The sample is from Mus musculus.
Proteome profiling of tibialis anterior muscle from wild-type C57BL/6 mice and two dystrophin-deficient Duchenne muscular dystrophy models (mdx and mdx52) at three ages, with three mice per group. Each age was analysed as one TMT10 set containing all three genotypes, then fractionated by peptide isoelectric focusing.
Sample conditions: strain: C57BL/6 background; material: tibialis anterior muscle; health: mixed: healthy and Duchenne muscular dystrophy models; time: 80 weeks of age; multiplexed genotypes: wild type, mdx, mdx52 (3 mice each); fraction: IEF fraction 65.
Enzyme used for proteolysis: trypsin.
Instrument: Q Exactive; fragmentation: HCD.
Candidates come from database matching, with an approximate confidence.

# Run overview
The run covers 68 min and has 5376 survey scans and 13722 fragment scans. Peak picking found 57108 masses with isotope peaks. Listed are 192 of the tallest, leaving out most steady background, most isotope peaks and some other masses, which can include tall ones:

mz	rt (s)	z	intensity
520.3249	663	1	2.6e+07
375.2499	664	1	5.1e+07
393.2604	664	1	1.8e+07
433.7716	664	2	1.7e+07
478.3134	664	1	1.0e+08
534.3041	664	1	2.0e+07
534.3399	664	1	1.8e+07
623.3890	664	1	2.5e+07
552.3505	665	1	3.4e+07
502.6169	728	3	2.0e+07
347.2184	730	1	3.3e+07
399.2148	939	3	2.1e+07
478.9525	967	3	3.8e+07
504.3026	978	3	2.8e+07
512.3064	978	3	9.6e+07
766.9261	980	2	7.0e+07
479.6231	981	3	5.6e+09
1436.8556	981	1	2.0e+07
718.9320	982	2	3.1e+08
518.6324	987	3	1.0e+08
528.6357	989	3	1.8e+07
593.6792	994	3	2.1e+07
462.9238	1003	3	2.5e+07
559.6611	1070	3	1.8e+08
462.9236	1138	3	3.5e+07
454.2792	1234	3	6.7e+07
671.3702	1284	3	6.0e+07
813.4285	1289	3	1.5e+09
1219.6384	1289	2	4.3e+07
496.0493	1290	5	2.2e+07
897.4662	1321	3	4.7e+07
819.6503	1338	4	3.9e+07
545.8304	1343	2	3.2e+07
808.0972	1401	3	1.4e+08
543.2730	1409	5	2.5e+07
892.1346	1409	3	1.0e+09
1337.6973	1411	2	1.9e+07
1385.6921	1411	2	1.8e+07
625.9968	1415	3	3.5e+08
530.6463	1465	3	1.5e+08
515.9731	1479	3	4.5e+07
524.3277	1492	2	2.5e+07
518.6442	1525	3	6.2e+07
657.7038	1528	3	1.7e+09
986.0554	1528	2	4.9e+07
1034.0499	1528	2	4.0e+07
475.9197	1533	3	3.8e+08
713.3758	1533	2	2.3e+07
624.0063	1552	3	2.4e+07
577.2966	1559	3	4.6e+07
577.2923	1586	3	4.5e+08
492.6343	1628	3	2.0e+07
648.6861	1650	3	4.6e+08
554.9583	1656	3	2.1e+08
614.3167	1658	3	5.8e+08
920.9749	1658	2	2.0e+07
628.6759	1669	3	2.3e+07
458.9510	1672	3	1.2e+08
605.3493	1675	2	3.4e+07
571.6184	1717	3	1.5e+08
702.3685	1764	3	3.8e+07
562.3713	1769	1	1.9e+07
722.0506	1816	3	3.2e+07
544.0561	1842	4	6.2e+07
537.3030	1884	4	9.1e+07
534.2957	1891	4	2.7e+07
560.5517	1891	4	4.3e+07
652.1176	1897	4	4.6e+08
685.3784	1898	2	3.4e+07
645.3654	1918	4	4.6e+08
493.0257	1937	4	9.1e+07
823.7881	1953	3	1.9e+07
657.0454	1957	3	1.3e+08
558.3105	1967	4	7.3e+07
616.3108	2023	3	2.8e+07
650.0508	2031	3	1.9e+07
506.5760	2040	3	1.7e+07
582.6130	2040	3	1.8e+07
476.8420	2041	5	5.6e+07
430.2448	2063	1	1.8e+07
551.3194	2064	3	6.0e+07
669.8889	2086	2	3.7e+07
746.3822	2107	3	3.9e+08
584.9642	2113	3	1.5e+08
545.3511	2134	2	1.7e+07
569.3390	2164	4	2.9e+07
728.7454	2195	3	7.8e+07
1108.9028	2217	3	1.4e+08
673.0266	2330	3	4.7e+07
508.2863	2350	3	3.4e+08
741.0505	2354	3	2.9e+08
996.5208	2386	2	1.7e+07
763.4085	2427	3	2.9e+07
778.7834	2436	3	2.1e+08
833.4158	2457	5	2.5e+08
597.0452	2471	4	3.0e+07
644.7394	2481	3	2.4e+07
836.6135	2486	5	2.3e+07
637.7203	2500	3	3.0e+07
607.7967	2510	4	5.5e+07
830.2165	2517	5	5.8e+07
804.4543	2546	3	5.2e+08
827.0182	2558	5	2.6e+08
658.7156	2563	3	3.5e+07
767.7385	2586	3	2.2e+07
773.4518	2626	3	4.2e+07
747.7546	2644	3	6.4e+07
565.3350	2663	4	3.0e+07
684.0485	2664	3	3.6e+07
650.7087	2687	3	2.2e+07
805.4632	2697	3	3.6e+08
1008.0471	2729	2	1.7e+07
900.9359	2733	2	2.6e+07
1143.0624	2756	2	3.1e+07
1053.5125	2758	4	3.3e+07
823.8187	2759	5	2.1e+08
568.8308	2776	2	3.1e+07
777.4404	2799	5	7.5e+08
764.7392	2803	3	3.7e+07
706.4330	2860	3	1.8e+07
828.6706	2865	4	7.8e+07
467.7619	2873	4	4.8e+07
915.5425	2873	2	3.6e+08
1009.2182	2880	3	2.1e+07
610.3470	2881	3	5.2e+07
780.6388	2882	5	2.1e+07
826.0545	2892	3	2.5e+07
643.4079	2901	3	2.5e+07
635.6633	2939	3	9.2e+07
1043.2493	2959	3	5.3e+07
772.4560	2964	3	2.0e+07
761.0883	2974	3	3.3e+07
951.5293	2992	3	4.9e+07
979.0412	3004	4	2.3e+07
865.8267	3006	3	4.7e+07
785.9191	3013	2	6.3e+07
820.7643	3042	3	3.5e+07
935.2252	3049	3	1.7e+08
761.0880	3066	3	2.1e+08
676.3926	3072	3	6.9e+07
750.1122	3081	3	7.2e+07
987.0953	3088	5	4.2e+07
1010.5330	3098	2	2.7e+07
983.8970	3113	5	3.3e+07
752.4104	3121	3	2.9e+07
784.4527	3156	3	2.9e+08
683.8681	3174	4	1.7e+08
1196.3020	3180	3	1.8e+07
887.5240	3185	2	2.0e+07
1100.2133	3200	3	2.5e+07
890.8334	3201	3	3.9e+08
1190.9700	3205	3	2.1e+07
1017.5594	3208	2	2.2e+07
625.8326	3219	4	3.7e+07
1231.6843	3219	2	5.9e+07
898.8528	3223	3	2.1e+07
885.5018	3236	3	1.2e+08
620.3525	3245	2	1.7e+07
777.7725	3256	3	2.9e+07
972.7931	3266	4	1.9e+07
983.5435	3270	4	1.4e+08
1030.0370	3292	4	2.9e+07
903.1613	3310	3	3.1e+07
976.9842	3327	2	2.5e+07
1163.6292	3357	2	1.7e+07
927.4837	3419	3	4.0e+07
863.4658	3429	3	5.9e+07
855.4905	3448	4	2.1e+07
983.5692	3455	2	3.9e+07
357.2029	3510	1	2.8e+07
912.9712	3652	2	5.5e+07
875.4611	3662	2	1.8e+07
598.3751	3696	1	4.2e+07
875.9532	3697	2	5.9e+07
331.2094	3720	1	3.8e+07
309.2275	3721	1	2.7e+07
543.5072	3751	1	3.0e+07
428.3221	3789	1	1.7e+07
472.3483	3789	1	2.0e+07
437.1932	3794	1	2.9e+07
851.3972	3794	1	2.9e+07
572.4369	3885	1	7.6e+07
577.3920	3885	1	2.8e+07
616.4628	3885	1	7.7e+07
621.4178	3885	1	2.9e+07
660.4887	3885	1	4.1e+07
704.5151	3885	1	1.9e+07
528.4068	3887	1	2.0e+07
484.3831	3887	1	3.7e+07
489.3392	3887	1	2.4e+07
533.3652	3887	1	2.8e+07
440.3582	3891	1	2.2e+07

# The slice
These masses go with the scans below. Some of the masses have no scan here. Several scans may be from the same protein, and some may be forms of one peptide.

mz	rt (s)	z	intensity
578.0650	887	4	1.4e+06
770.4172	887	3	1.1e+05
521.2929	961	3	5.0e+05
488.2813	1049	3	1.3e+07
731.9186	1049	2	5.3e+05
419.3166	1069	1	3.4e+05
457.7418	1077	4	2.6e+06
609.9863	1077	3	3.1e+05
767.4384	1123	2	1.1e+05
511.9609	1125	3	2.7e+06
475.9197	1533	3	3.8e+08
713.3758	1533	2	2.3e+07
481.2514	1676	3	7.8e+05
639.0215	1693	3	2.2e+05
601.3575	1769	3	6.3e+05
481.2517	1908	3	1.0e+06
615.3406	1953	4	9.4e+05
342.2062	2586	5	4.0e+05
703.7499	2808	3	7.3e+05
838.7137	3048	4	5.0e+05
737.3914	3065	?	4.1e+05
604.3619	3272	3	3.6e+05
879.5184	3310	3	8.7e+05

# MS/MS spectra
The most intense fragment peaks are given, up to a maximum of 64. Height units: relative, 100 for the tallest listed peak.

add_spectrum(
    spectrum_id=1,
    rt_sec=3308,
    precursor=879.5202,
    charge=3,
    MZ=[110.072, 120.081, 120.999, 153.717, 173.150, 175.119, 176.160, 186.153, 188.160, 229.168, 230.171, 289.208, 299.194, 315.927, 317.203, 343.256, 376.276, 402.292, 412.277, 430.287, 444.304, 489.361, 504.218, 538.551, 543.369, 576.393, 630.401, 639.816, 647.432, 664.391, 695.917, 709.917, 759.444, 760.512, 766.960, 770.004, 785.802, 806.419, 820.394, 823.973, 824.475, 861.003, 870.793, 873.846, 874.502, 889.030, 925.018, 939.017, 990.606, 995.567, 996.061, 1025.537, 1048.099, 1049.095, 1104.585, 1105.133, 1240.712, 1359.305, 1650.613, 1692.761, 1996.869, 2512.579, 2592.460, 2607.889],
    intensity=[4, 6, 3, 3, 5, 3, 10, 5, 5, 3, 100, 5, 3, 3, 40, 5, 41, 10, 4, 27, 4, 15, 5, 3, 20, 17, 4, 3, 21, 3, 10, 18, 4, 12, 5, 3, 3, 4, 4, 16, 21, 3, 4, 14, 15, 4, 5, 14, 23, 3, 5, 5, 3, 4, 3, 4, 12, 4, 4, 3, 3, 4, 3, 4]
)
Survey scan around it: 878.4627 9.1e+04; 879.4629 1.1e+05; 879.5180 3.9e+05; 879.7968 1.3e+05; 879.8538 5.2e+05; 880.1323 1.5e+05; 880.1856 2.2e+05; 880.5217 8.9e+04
Assignment: [TMT6plex]-SIISETSNK[TMT6plex]IDTEIASLK[TMT6plex]
Probability: 0.99
Not ruled out: none found
Annotated peaks:
- 376.276: y1
- 489.361: y2
- 576.393: y3
- 647.432: y4
- 760.512: y5
- 990.606: y7
- 889.030: y12^2
- 317.203: b1
- 430.287: b2
- 543.369: b3
- 630.401: b4
- 759.444: b5
- 709.917: b9^2
- 823.973: b11^2
- 874.502: b12^2
- 939.017: b13^2
- 995.567: b14^2
- 412.277: b2-H2O
- 289.208: a1
- 402.292: a2
- 873.846: prec-NH3^3
- 230.171: cleaved tag
- 824.475: b11^2 M+1
- 996.061: b14^2 M+1

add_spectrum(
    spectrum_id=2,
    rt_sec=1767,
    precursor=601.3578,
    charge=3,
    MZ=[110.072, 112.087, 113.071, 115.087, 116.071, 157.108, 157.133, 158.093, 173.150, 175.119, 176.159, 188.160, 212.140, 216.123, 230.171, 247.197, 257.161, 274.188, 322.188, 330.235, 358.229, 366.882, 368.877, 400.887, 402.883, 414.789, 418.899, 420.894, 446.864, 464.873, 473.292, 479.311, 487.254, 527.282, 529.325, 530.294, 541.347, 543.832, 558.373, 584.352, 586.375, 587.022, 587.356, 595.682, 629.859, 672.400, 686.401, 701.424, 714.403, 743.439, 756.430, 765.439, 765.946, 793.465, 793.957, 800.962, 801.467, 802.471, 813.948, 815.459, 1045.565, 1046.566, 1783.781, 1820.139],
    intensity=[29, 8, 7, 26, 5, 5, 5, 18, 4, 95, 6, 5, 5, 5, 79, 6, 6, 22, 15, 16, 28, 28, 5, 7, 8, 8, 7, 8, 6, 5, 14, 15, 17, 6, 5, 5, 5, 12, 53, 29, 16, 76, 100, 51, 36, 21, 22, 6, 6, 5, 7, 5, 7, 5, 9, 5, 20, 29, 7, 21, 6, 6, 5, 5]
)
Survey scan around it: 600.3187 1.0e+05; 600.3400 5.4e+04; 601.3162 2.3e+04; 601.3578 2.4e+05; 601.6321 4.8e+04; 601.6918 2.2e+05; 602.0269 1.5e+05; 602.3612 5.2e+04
Assignment: [TMT6plex]-QLK[TMT6plex]EEDGLRVR as its M+1 isotope
Probability: 0.90
Not ruled out: none found
Annotated peaks:
- 175.119: y1
- 274.188: y2
- 487.254: y8^2
- 358.229: b1
- 414.789: b3^2
- 479.311: b4^2
- 543.832: b5^2
- 629.859: b7^2
- 686.401: b8^2
- 157.108: y1-H2O
- 158.093: y1-NH3
- 257.161: y2-NH3
- 330.235: a1
- 112.087: imm. R-NH3
- 230.171: cleaved tag

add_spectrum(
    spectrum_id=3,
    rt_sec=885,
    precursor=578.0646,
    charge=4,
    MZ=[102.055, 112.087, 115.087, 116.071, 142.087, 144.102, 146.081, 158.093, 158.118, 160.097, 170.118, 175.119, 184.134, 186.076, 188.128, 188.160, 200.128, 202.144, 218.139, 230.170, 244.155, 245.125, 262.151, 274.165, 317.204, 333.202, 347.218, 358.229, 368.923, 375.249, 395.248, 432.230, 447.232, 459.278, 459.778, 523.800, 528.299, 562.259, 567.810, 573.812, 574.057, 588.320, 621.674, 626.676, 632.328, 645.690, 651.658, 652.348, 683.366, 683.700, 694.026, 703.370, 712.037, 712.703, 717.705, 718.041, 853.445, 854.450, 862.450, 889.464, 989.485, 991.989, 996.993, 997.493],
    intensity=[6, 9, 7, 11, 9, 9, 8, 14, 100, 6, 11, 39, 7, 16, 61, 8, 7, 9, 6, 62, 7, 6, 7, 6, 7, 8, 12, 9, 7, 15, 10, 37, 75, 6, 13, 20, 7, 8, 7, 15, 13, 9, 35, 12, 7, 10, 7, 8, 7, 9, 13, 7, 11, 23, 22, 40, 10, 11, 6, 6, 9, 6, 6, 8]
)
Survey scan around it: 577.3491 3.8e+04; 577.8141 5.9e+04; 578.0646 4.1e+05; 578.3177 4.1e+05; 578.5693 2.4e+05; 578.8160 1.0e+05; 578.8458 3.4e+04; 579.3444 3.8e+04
Assignment: [TMT6plex]-SDK[TMT6plex]QEEQSK[TMT6plex]DANSR
Probability: 0.99
Not ruled out: none found
Annotated peaks:
- 175.119: y1
- 262.151: y2
- 447.232: y4
- 562.259: y5
- 567.810: y8^2
- 632.328: y9^2
- 626.676: y12^3
- 317.204: b1
- 432.230: b2
- 395.248: b3^2
- 459.278: b4^2
- 523.800: b5^2
- 588.320: b6^2
- 652.348: b7^2
- 621.674: b10^3
- 683.366: b12^3
- 158.093: y1-NH3
- 245.125: y2-NH3
- 573.812: prec-NH3^4
- 102.055: imm. E
- 112.087: imm. R-NH3
- 230.170: cleaved tag
- 683.700: b12^3 M+1

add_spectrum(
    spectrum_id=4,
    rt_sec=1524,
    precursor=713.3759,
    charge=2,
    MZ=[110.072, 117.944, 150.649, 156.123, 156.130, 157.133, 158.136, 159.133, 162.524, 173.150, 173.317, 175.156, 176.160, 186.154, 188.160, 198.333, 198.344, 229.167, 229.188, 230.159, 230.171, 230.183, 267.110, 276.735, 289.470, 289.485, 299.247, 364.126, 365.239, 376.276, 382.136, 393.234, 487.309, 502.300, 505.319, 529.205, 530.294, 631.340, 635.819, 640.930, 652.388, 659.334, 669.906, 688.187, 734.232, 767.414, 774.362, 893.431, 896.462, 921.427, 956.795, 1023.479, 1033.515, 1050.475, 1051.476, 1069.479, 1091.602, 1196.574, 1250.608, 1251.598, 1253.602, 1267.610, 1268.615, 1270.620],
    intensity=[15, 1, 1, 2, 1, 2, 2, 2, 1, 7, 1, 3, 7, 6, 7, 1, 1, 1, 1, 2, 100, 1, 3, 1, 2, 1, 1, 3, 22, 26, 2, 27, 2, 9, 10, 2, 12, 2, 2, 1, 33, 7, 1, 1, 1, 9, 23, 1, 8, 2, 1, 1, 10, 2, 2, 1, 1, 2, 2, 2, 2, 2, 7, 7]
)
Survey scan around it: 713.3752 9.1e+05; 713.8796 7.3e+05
Assignment: [TMT6plex]-YHEDFEK[TMT6plex]
Probability: 0.99
Not ruled out: none found
Annotated peaks:
- 376.276: y1
- 505.319: y2
- 652.388: y3
- 767.414: y4
- 896.462: y5
- 1033.515: y6
- 393.234: b1
- 530.294: b2
- 659.334: b3
- 774.362: b4
- 921.427: b5
- 1050.475: b6
- 487.309: y2-H2O
- 365.239: a1
- 502.300: a2
- 631.340: a3
- 893.431: a5
- 267.110: int HE
- 364.126: int HED-H2O
- 382.136: int HED
- 529.205: int HEDF
- 110.072: imm. H
- 230.171: cleaved tag
- 1051.476: b6 M+1

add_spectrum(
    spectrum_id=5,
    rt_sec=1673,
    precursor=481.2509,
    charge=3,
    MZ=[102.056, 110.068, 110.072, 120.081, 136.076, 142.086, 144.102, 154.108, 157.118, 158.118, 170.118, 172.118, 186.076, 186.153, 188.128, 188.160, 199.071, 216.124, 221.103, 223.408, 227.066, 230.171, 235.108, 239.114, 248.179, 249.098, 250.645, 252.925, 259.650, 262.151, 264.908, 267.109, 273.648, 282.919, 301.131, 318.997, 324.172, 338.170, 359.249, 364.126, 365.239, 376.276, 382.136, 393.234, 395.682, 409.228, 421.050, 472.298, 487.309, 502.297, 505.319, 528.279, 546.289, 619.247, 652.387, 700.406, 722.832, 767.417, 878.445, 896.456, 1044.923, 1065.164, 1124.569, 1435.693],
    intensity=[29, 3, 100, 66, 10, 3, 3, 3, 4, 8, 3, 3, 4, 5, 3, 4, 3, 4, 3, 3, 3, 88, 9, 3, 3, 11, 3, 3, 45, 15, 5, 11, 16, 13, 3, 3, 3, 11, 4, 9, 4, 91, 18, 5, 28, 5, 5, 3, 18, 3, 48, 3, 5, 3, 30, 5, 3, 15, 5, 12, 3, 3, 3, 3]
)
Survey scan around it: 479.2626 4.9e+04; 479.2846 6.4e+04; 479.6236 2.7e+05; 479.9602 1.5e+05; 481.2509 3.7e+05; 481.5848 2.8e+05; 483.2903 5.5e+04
Relative to scan 4, the neutral mass is about 15.99 Da heavier. Shared peaks include scan 4's b1, y1, y2, y3, y4 and y5. Moved by the same mass: that scan's b2 to 546.289.
Assignment: [TMT6plex]-YH[Oxidation]EDFEK[TMT6plex]
Probability: 0.75
Not ruled out: none found
Annotated peaks:
- 376.276: y1
- 505.319: y2
- 652.387: y3
- 767.417: y4
- 896.456: y5
- 393.234: b1
- 546.289: b2
- 273.648: b2^2
- 338.170: b3^2
- 395.682: b4^2
- 359.249: y1-NH3
- 487.309: y2-H2O
- 878.445: y5-H2O
- 528.279: b2-H2O
- 365.239: a1
- 102.056: imm. E
- 110.072: imm. H
- 120.081: imm. F
- 136.076: imm. Y
- 230.171: cleaved tag

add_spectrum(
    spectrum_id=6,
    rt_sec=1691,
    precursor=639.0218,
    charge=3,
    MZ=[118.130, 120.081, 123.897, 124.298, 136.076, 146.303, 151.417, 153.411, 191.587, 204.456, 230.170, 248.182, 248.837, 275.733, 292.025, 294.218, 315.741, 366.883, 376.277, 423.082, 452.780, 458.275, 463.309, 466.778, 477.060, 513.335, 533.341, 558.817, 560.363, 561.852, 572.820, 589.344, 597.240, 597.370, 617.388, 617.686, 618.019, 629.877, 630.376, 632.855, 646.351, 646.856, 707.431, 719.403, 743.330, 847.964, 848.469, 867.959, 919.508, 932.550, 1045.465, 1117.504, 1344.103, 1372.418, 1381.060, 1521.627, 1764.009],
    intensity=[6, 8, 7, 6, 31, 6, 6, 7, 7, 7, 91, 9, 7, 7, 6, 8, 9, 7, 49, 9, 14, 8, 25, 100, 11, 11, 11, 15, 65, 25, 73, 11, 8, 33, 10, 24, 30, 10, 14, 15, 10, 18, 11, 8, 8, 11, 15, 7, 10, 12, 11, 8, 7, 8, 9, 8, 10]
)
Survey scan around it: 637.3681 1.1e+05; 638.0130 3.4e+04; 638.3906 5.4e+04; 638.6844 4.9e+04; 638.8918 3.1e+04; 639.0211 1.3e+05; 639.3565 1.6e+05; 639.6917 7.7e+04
Assignment: [TMT6plex]-K[TMT6plex]ETDM[Oxidation]EFPSK[TMT6plex]
Probability: 0.99
Not ruled out: none found
Annotated peaks:
- 376.277: y1
- 463.309: y2
- 560.363: y3
- 707.431: y4
- 294.218: b1^2
- 932.550: b4
- 466.778: b4^2
- 919.508: y6-CH4SO
- 617.686: prec-CH4SO^3
- 120.081: imm. F
- 230.170: cleaved tag
- 618.019: prec-CH4SO^3 M+1

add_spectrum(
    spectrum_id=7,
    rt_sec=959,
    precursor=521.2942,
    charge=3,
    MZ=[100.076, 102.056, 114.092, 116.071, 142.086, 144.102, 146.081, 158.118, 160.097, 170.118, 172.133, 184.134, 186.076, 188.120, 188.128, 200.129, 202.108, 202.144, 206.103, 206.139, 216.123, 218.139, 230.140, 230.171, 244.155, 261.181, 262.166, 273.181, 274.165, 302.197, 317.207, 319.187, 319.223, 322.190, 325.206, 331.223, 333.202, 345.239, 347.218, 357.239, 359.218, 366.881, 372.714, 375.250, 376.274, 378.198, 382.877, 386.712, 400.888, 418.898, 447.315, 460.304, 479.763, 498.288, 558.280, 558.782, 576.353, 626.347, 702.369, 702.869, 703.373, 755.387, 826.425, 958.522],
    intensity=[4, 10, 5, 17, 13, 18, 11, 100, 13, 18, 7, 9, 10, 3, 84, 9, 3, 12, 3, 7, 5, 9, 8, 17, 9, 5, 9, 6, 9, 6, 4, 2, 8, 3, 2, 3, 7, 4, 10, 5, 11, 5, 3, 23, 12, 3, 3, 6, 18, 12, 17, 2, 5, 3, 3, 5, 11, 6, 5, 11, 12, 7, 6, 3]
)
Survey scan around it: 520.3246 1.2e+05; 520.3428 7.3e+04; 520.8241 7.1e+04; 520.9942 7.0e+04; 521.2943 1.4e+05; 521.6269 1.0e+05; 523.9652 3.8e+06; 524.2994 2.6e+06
Assignment: [TMT6plex]-ERQEAE[Methyl]EAK[TMT6plex]
Probability: 0.35
Not ruled out: none found
Annotated peaks:
- 376.274: y1
- 447.315: y2
- 576.353: y3
- 359.218: b1
- 322.190: b3^2
- 386.712: b4^2
- 558.280: b7^2
- 498.288: b2-NH3
- 626.347: b3-NH3
- 755.387: b4-NH3
- 378.198: b4-NH3^2
- 826.425: b5-NH3
- 331.223: a1
- 102.056: imm. E
- 230.171: cleaved tag

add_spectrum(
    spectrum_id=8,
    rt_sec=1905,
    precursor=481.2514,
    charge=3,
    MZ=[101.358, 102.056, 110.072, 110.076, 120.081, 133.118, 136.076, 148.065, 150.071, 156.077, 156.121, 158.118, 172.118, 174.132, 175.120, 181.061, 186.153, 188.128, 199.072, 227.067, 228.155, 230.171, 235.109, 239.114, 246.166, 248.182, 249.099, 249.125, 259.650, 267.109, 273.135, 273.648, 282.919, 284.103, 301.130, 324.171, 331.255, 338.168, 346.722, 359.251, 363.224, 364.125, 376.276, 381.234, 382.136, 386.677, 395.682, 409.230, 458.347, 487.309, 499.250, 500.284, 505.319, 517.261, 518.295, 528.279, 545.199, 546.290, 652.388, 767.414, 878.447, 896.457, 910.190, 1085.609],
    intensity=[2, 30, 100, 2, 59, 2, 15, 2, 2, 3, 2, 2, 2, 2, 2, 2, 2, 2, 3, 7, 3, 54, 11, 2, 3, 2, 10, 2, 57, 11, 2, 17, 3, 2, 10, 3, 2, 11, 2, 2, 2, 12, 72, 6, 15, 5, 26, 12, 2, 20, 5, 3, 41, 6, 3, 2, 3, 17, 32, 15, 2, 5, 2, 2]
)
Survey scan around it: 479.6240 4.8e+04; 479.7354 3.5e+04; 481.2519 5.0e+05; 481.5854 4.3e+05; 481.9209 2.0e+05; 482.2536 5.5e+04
Assignment: no peptide assigned

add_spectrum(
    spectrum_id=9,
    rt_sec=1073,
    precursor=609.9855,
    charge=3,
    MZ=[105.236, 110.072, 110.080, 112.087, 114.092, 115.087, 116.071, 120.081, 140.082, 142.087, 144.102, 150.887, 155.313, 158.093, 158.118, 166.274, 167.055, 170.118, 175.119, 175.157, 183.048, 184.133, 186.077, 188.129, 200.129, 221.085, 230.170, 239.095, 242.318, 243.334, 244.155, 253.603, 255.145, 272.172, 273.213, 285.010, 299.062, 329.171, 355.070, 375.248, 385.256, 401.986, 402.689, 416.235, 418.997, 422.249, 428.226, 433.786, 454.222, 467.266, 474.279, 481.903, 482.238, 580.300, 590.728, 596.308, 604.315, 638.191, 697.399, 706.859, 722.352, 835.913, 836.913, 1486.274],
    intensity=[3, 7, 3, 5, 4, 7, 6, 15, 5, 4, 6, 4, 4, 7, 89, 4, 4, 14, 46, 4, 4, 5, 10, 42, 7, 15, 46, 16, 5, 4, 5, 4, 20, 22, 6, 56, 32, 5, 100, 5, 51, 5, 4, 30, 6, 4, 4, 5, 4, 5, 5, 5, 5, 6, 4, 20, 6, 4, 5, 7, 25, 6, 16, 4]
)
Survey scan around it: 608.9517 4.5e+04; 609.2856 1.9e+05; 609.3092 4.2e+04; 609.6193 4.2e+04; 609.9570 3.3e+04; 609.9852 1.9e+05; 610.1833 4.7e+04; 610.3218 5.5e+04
Assignment: [TMT6plex]-ADC[Carbamidomethyl]K[TMT6plex]EEHDIPR
Probability: 0.95
Not ruled out: none found
Annotated peaks:
- 175.119: y1
- 272.172: y2
- 385.256: y3
- 706.859: y9^2
- 416.235: b2
- 467.266: b4^2
- 596.308: b6^2
- 722.352: b8^2
- 158.093: y1-NH3
- 255.145: y2-NH3
- 273.213: a1
- 604.315: prec-NH3^3
- 110.072: imm. H
- 112.087: imm. R-NH3
- 230.170: cleaved tag

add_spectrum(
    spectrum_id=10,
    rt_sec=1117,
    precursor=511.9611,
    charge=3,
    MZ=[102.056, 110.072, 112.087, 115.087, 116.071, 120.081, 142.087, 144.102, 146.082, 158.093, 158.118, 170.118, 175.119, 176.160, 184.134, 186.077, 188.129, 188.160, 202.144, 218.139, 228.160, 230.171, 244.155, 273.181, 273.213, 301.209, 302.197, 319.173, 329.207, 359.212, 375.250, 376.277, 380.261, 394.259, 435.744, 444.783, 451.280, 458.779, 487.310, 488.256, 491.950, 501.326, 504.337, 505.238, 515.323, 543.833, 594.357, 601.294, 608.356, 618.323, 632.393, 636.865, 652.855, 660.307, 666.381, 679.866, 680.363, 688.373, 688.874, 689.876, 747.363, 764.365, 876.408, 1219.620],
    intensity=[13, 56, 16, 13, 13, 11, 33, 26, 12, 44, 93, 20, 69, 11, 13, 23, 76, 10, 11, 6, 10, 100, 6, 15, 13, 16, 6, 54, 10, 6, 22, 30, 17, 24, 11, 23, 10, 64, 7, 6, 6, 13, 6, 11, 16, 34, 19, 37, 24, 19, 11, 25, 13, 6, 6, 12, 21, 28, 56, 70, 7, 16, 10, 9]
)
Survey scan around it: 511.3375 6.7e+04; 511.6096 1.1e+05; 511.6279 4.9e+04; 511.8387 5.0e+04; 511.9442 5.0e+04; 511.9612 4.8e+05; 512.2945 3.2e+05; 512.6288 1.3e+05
Assignment: [TMT6plex]-AK[TMT6plex]EELGEGSR
Probability: 0.99
Not ruled out: none found
Annotated peaks:
- 175.119: y1
- 319.173: y3
- 505.238: y5
- 618.323: y6
- 747.363: y7
- 876.408: y8
- 301.209: b1
- 394.259: b3^2
- 458.779: b4^2
- 515.323: b5^2
- 543.833: b6^2
- 608.356: b7^2
- 636.865: b8^2
- 158.093: y1-NH3
- 601.294: y6-NH3
- 273.213: a1
- 102.056: imm. E
- 112.087: imm. R-NH3
- 230.171: cleaved tag

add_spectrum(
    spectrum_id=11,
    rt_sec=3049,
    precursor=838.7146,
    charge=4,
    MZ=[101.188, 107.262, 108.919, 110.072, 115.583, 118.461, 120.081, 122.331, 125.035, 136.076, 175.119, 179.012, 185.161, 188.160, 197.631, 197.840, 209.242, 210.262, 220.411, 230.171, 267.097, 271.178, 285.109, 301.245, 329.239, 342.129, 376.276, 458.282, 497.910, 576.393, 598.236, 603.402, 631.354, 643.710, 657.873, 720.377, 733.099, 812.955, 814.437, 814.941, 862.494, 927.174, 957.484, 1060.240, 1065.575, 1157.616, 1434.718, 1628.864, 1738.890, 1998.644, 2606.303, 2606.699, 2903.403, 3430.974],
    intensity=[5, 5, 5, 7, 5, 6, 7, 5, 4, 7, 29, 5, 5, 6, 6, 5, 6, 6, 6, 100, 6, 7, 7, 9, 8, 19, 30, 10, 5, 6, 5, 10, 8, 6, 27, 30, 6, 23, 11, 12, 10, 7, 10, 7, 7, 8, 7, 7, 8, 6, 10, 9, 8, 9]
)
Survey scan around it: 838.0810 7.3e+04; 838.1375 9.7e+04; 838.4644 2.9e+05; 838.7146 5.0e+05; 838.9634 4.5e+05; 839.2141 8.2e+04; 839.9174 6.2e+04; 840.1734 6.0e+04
Assignment: [TMT6plex]-VEFDTFGELK[TMT6plex]VPTDK[TMT6plex]YYGAQTVR as its M+1 isotope
Probability: 0.90
Not ruled out: none found
Annotated peaks:
- 175.119: y1
- 631.354: y6
- 957.484: y8
- 657.873: y9^2
- 814.437: y12^2
- 733.099: y15^3
- 329.239: b1
- 458.282: b2
- 720.377: b4
- 812.955: b10^2
- 862.494: b11^2
- 301.245: a1
- 120.081: imm. F
- 136.076: imm. Y
- 230.171: cleaved tag
- 814.941: y12^2 M+1

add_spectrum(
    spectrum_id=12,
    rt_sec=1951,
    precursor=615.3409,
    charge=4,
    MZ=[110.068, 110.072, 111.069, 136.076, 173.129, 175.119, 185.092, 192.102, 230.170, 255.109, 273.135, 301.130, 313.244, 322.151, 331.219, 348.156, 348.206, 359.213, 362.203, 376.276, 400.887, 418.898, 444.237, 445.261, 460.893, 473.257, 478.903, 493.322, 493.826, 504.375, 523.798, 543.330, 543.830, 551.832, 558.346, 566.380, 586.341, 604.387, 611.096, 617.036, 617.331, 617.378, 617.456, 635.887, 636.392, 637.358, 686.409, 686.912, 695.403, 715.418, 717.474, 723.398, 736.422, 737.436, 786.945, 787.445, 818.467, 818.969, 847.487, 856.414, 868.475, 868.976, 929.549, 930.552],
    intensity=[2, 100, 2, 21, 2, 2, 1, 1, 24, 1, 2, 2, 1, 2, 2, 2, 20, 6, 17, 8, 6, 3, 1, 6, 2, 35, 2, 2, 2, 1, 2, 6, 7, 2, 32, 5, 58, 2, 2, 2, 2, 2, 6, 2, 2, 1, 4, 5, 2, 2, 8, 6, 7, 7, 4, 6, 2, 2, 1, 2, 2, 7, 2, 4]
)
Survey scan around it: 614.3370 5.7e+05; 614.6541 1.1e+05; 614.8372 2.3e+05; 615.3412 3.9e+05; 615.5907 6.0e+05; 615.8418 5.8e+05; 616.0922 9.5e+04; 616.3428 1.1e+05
Assignment: [TMT6plex]-ENLHYTTVADRPDIK[Succinyl]K[TMT6plex]
Probability: 0.85
Not ruled out: none found
Annotated peaks:
- 376.276: y1
- 604.387: y2
- 717.474: y3
- 929.549: y5
- 543.330: y6^2
- 736.422: y10^2
- 786.945: y11^2
- 868.475: y12^2
- 359.213: b1
- 473.257: b2
- 586.341: b3
- 723.398: b4
- 362.203: b4^2
- 331.219: a1
- 445.261: a2
- 558.346: a3
- 695.403: a4
- 273.135: int HY-CO
- 301.130: int HY
- 110.072: imm. H
- 136.076: imm. Y
- 230.170: cleaved tag
- 543.830: y6^2 M+1
- 787.445: y11^2 M+1

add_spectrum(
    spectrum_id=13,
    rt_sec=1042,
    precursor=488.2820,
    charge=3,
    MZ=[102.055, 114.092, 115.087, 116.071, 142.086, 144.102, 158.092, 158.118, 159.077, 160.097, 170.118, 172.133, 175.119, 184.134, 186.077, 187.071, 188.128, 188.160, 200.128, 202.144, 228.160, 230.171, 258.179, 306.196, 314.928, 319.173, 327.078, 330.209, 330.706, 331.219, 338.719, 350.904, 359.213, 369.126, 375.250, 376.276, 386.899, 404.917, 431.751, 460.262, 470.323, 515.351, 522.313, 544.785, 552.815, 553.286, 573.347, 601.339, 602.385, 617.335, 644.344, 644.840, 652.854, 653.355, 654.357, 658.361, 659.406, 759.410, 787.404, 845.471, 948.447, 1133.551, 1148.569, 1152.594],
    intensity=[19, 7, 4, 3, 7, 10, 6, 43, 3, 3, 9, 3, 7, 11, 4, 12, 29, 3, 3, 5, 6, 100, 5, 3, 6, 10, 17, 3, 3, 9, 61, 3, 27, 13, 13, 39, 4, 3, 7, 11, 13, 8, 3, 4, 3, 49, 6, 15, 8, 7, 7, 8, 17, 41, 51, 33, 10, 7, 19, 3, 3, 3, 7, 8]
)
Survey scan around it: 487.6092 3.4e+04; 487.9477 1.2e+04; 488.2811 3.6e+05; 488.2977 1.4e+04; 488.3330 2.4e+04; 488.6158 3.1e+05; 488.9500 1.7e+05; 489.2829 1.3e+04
Assignment: [TMT6plex]-EELGEGSRK[TMT6plex]
Probability: 0.98
Not ruled out: none found
Annotated peaks:
- 376.276: y1
- 338.719: y4^2
- 431.751: y6^2
- 552.815: y8^2
- 359.213: b1
- 601.339: b3
- 658.361: b4
- 787.404: b5
- 515.351: y2-NH3
- 258.179: y2-NH3^2
- 602.385: y3-NH3
- 659.406: y4-NH3
- 330.209: y4-NH3^2
- 845.471: y6-NH3
- 331.219: a1
- 460.262: a2
- 573.347: a3
- 759.410: a5
- 102.055: imm. E
- 230.171: cleaved tag

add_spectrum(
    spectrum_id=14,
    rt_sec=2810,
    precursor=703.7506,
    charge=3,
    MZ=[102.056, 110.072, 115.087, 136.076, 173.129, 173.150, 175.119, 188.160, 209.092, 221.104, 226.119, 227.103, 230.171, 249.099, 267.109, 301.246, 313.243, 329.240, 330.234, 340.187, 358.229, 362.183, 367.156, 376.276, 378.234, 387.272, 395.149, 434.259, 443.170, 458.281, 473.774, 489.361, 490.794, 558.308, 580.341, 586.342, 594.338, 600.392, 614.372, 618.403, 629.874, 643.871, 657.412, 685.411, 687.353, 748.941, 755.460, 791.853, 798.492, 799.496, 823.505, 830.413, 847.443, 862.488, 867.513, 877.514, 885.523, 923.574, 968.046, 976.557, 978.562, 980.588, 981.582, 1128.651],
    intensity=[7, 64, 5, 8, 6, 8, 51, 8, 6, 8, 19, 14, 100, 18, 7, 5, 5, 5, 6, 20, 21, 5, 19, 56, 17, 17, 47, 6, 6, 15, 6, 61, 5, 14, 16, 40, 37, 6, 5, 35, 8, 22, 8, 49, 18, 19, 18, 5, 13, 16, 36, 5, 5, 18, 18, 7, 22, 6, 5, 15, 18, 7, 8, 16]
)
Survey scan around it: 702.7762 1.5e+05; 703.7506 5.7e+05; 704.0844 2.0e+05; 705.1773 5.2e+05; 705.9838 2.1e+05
Assignment: [TMT6plex]-QAEEE[Methyl]K[TMT6plex]VPLPELVR
Probability: 0.85
Not ruled out: none found
Annotated peaks:
- 175.119: y1
- 387.272: y3
- 823.505: y7
- 358.229: b1
- 558.308: b3
- 687.353: b4
- 830.413: b5
- 594.338: b6^2
- 643.871: b7^2
- 748.941: b9^2
- 867.513: y13-H2O^2
- 330.234: a1
- 340.187: int LPE
- 600.392: int E[Methyl]K[TMT6plex]V
- 102.056: imm. E
- 230.171: cleaved tag

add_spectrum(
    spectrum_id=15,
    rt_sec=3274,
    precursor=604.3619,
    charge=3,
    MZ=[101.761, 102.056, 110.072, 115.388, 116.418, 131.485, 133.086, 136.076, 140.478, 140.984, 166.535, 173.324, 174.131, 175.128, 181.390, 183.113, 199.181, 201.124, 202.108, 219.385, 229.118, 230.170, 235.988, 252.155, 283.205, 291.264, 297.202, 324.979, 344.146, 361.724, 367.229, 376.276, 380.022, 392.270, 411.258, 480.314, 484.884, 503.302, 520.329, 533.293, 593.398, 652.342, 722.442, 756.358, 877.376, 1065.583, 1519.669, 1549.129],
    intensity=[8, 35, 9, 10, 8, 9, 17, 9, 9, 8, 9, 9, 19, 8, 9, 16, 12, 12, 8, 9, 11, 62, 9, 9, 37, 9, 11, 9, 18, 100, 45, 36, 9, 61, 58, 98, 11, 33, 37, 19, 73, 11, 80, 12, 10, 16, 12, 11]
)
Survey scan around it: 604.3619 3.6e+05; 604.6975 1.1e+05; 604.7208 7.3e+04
Assignment: [TMT6plex]-HLLEQTNPRGGK[TMT6plex] as its M+3 isotope
Probability: 0.98
Not ruled out: none found
Annotated peaks:
- 376.276: y1
- 367.229: b1
- 480.314: b2
- 593.398: b3
- 297.202: b3^2
- 722.442: b4
- 361.724: b4^2
- 1065.583: b7
- 533.293: b7^2
- 102.056: imm. E
- 110.072: imm. H
- 230.170: cleaved tag

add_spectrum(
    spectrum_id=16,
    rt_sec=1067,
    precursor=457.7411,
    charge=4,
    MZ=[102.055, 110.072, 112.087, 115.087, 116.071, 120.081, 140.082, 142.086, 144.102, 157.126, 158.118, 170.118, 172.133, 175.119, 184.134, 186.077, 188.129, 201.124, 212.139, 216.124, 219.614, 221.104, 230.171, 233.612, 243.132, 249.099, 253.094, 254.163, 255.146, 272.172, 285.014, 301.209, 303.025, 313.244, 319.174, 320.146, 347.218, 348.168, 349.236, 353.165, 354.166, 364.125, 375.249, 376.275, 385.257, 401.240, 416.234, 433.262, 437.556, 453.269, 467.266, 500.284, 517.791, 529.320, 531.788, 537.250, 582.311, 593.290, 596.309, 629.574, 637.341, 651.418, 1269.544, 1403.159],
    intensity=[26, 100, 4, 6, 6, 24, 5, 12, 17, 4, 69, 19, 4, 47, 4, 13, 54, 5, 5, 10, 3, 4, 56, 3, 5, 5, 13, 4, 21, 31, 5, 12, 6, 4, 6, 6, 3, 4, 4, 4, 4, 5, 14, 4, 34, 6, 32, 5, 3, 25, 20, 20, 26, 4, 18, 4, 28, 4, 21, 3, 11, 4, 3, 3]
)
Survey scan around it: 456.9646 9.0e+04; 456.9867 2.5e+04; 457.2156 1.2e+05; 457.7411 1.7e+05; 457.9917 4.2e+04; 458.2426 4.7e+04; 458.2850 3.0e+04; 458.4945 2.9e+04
Same neutral mass as scan 9, in a different charge state and at about the same time. The peaks in common include that scan's b2, b4^2, b6^2, y1, y2 and y3.
Assignment: [TMT6plex]-ADC[Carbamidomethyl]K[TMT6plex]EEHDIPR
Probability: 0.99
Not ruled out: none found
Annotated peaks:
- 175.119: y1
- 272.172: y2
- 385.257: y3
- 500.284: y4
- 637.341: y5
- 319.174: y5^2
- 301.209: b1
- 416.234: b2
- 467.266: b4^2
- 531.788: b5^2
- 596.309: b6^2
- 254.163: y2-H2O
- 255.146: y2-NH3
- 102.055: imm. E
- 110.072: imm. H
- 112.087: imm. R-NH3
- 230.171: cleaved tag

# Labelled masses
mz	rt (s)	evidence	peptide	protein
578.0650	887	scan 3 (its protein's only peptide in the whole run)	[TMT6plex]-SDK[TMT6plex]QEEQSK[TMT6plex]DANSR	Svil (rests on one peptide)
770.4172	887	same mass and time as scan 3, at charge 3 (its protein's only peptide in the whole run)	[TMT6plex]-SDK[TMT6plex]QEEQSK[TMT6plex]DANSR	Svil (rests on one peptide)
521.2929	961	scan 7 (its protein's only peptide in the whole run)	[TMT6plex]-ERQEAE[Methyl]EAK[TMT6plex] (only a guess)	Msn, if the peptide is right (rests on one peptide)
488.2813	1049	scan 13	[TMT6plex]-EELGEGSRK[TMT6plex]	Tmem38a
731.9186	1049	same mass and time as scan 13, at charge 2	[TMT6plex]-EELGEGSRK[TMT6plex]	Tmem38a
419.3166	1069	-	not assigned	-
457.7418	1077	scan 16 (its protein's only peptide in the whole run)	[TMT6plex]-ADC[Carbamidomethyl]K[TMT6plex]EEHDIPR	Ppa2 (rests on one peptide)
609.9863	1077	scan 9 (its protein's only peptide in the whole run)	[TMT6plex]-ADC[Carbamidomethyl]K[TMT6plex]EEHDIPR	Ppa2 (rests on one peptide)
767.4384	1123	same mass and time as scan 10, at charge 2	[TMT6plex]-AK[TMT6plex]EELGEGSR	Tmem38a
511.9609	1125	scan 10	[TMT6plex]-AK[TMT6plex]EELGEGSR	Tmem38a
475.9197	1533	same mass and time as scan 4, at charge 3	[TMT6plex]-YHEDFEK[TMT6plex]	Neb
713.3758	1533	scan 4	[TMT6plex]-YHEDFEK[TMT6plex]	Neb
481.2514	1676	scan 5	[TMT6plex]-YH[Oxidation]EDFEK[TMT6plex] (uncertain)	Neb, if the peptide is right
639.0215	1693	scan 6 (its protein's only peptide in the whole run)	[TMT6plex]-K[TMT6plex]ETDM[Oxidation]EFPSK[TMT6plex]	Ranbp2 (rests on one peptide)
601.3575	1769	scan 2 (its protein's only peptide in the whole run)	[TMT6plex]-QLK[TMT6plex]EEDGLRVR as its M+1 isotope	Vapb (rests on one peptide)
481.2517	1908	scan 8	not assigned	-
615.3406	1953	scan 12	[TMT6plex]-ENLHYTTVADRPDIK[Succinyl]K[TMT6plex]	Neb
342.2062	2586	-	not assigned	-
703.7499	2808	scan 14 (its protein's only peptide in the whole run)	[TMT6plex]-QAEEE[Methyl]K[TMT6plex]VPLPELVR	Usp5 (rests on one peptide)
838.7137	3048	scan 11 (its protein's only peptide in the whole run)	[TMT6plex]-VEFDTFGELK[TMT6plex]VPTDK[TMT6plex]YYGAQTVR as its M+1 isotope	Fh (rests on one peptide)
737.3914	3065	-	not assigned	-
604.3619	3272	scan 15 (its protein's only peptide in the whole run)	[TMT6plex]-HLLEQTNPRGGK[TMT6plex] as its M+3 isotope	Mri1 (rests on one peptide)
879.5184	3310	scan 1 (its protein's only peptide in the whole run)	[TMT6plex]-SIISETSNK[TMT6plex]IDTEIASLK[TMT6plex]	Ccdc90b (rests on one peptide)

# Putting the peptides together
- Scans 4 and 12: 2 peptides of Nebulin (Neb, A0A571BF58). These scans cover residues 6491-6506 and 7290-7296 of its 7523 residues. Scan 5 may belong here too.
- Scans 10 and 13: 2 peptides of Trimeric intracellular cation channel type A (Tmem38a, Q3TMP8). These scans cover residues 281-291 of its 298 residues.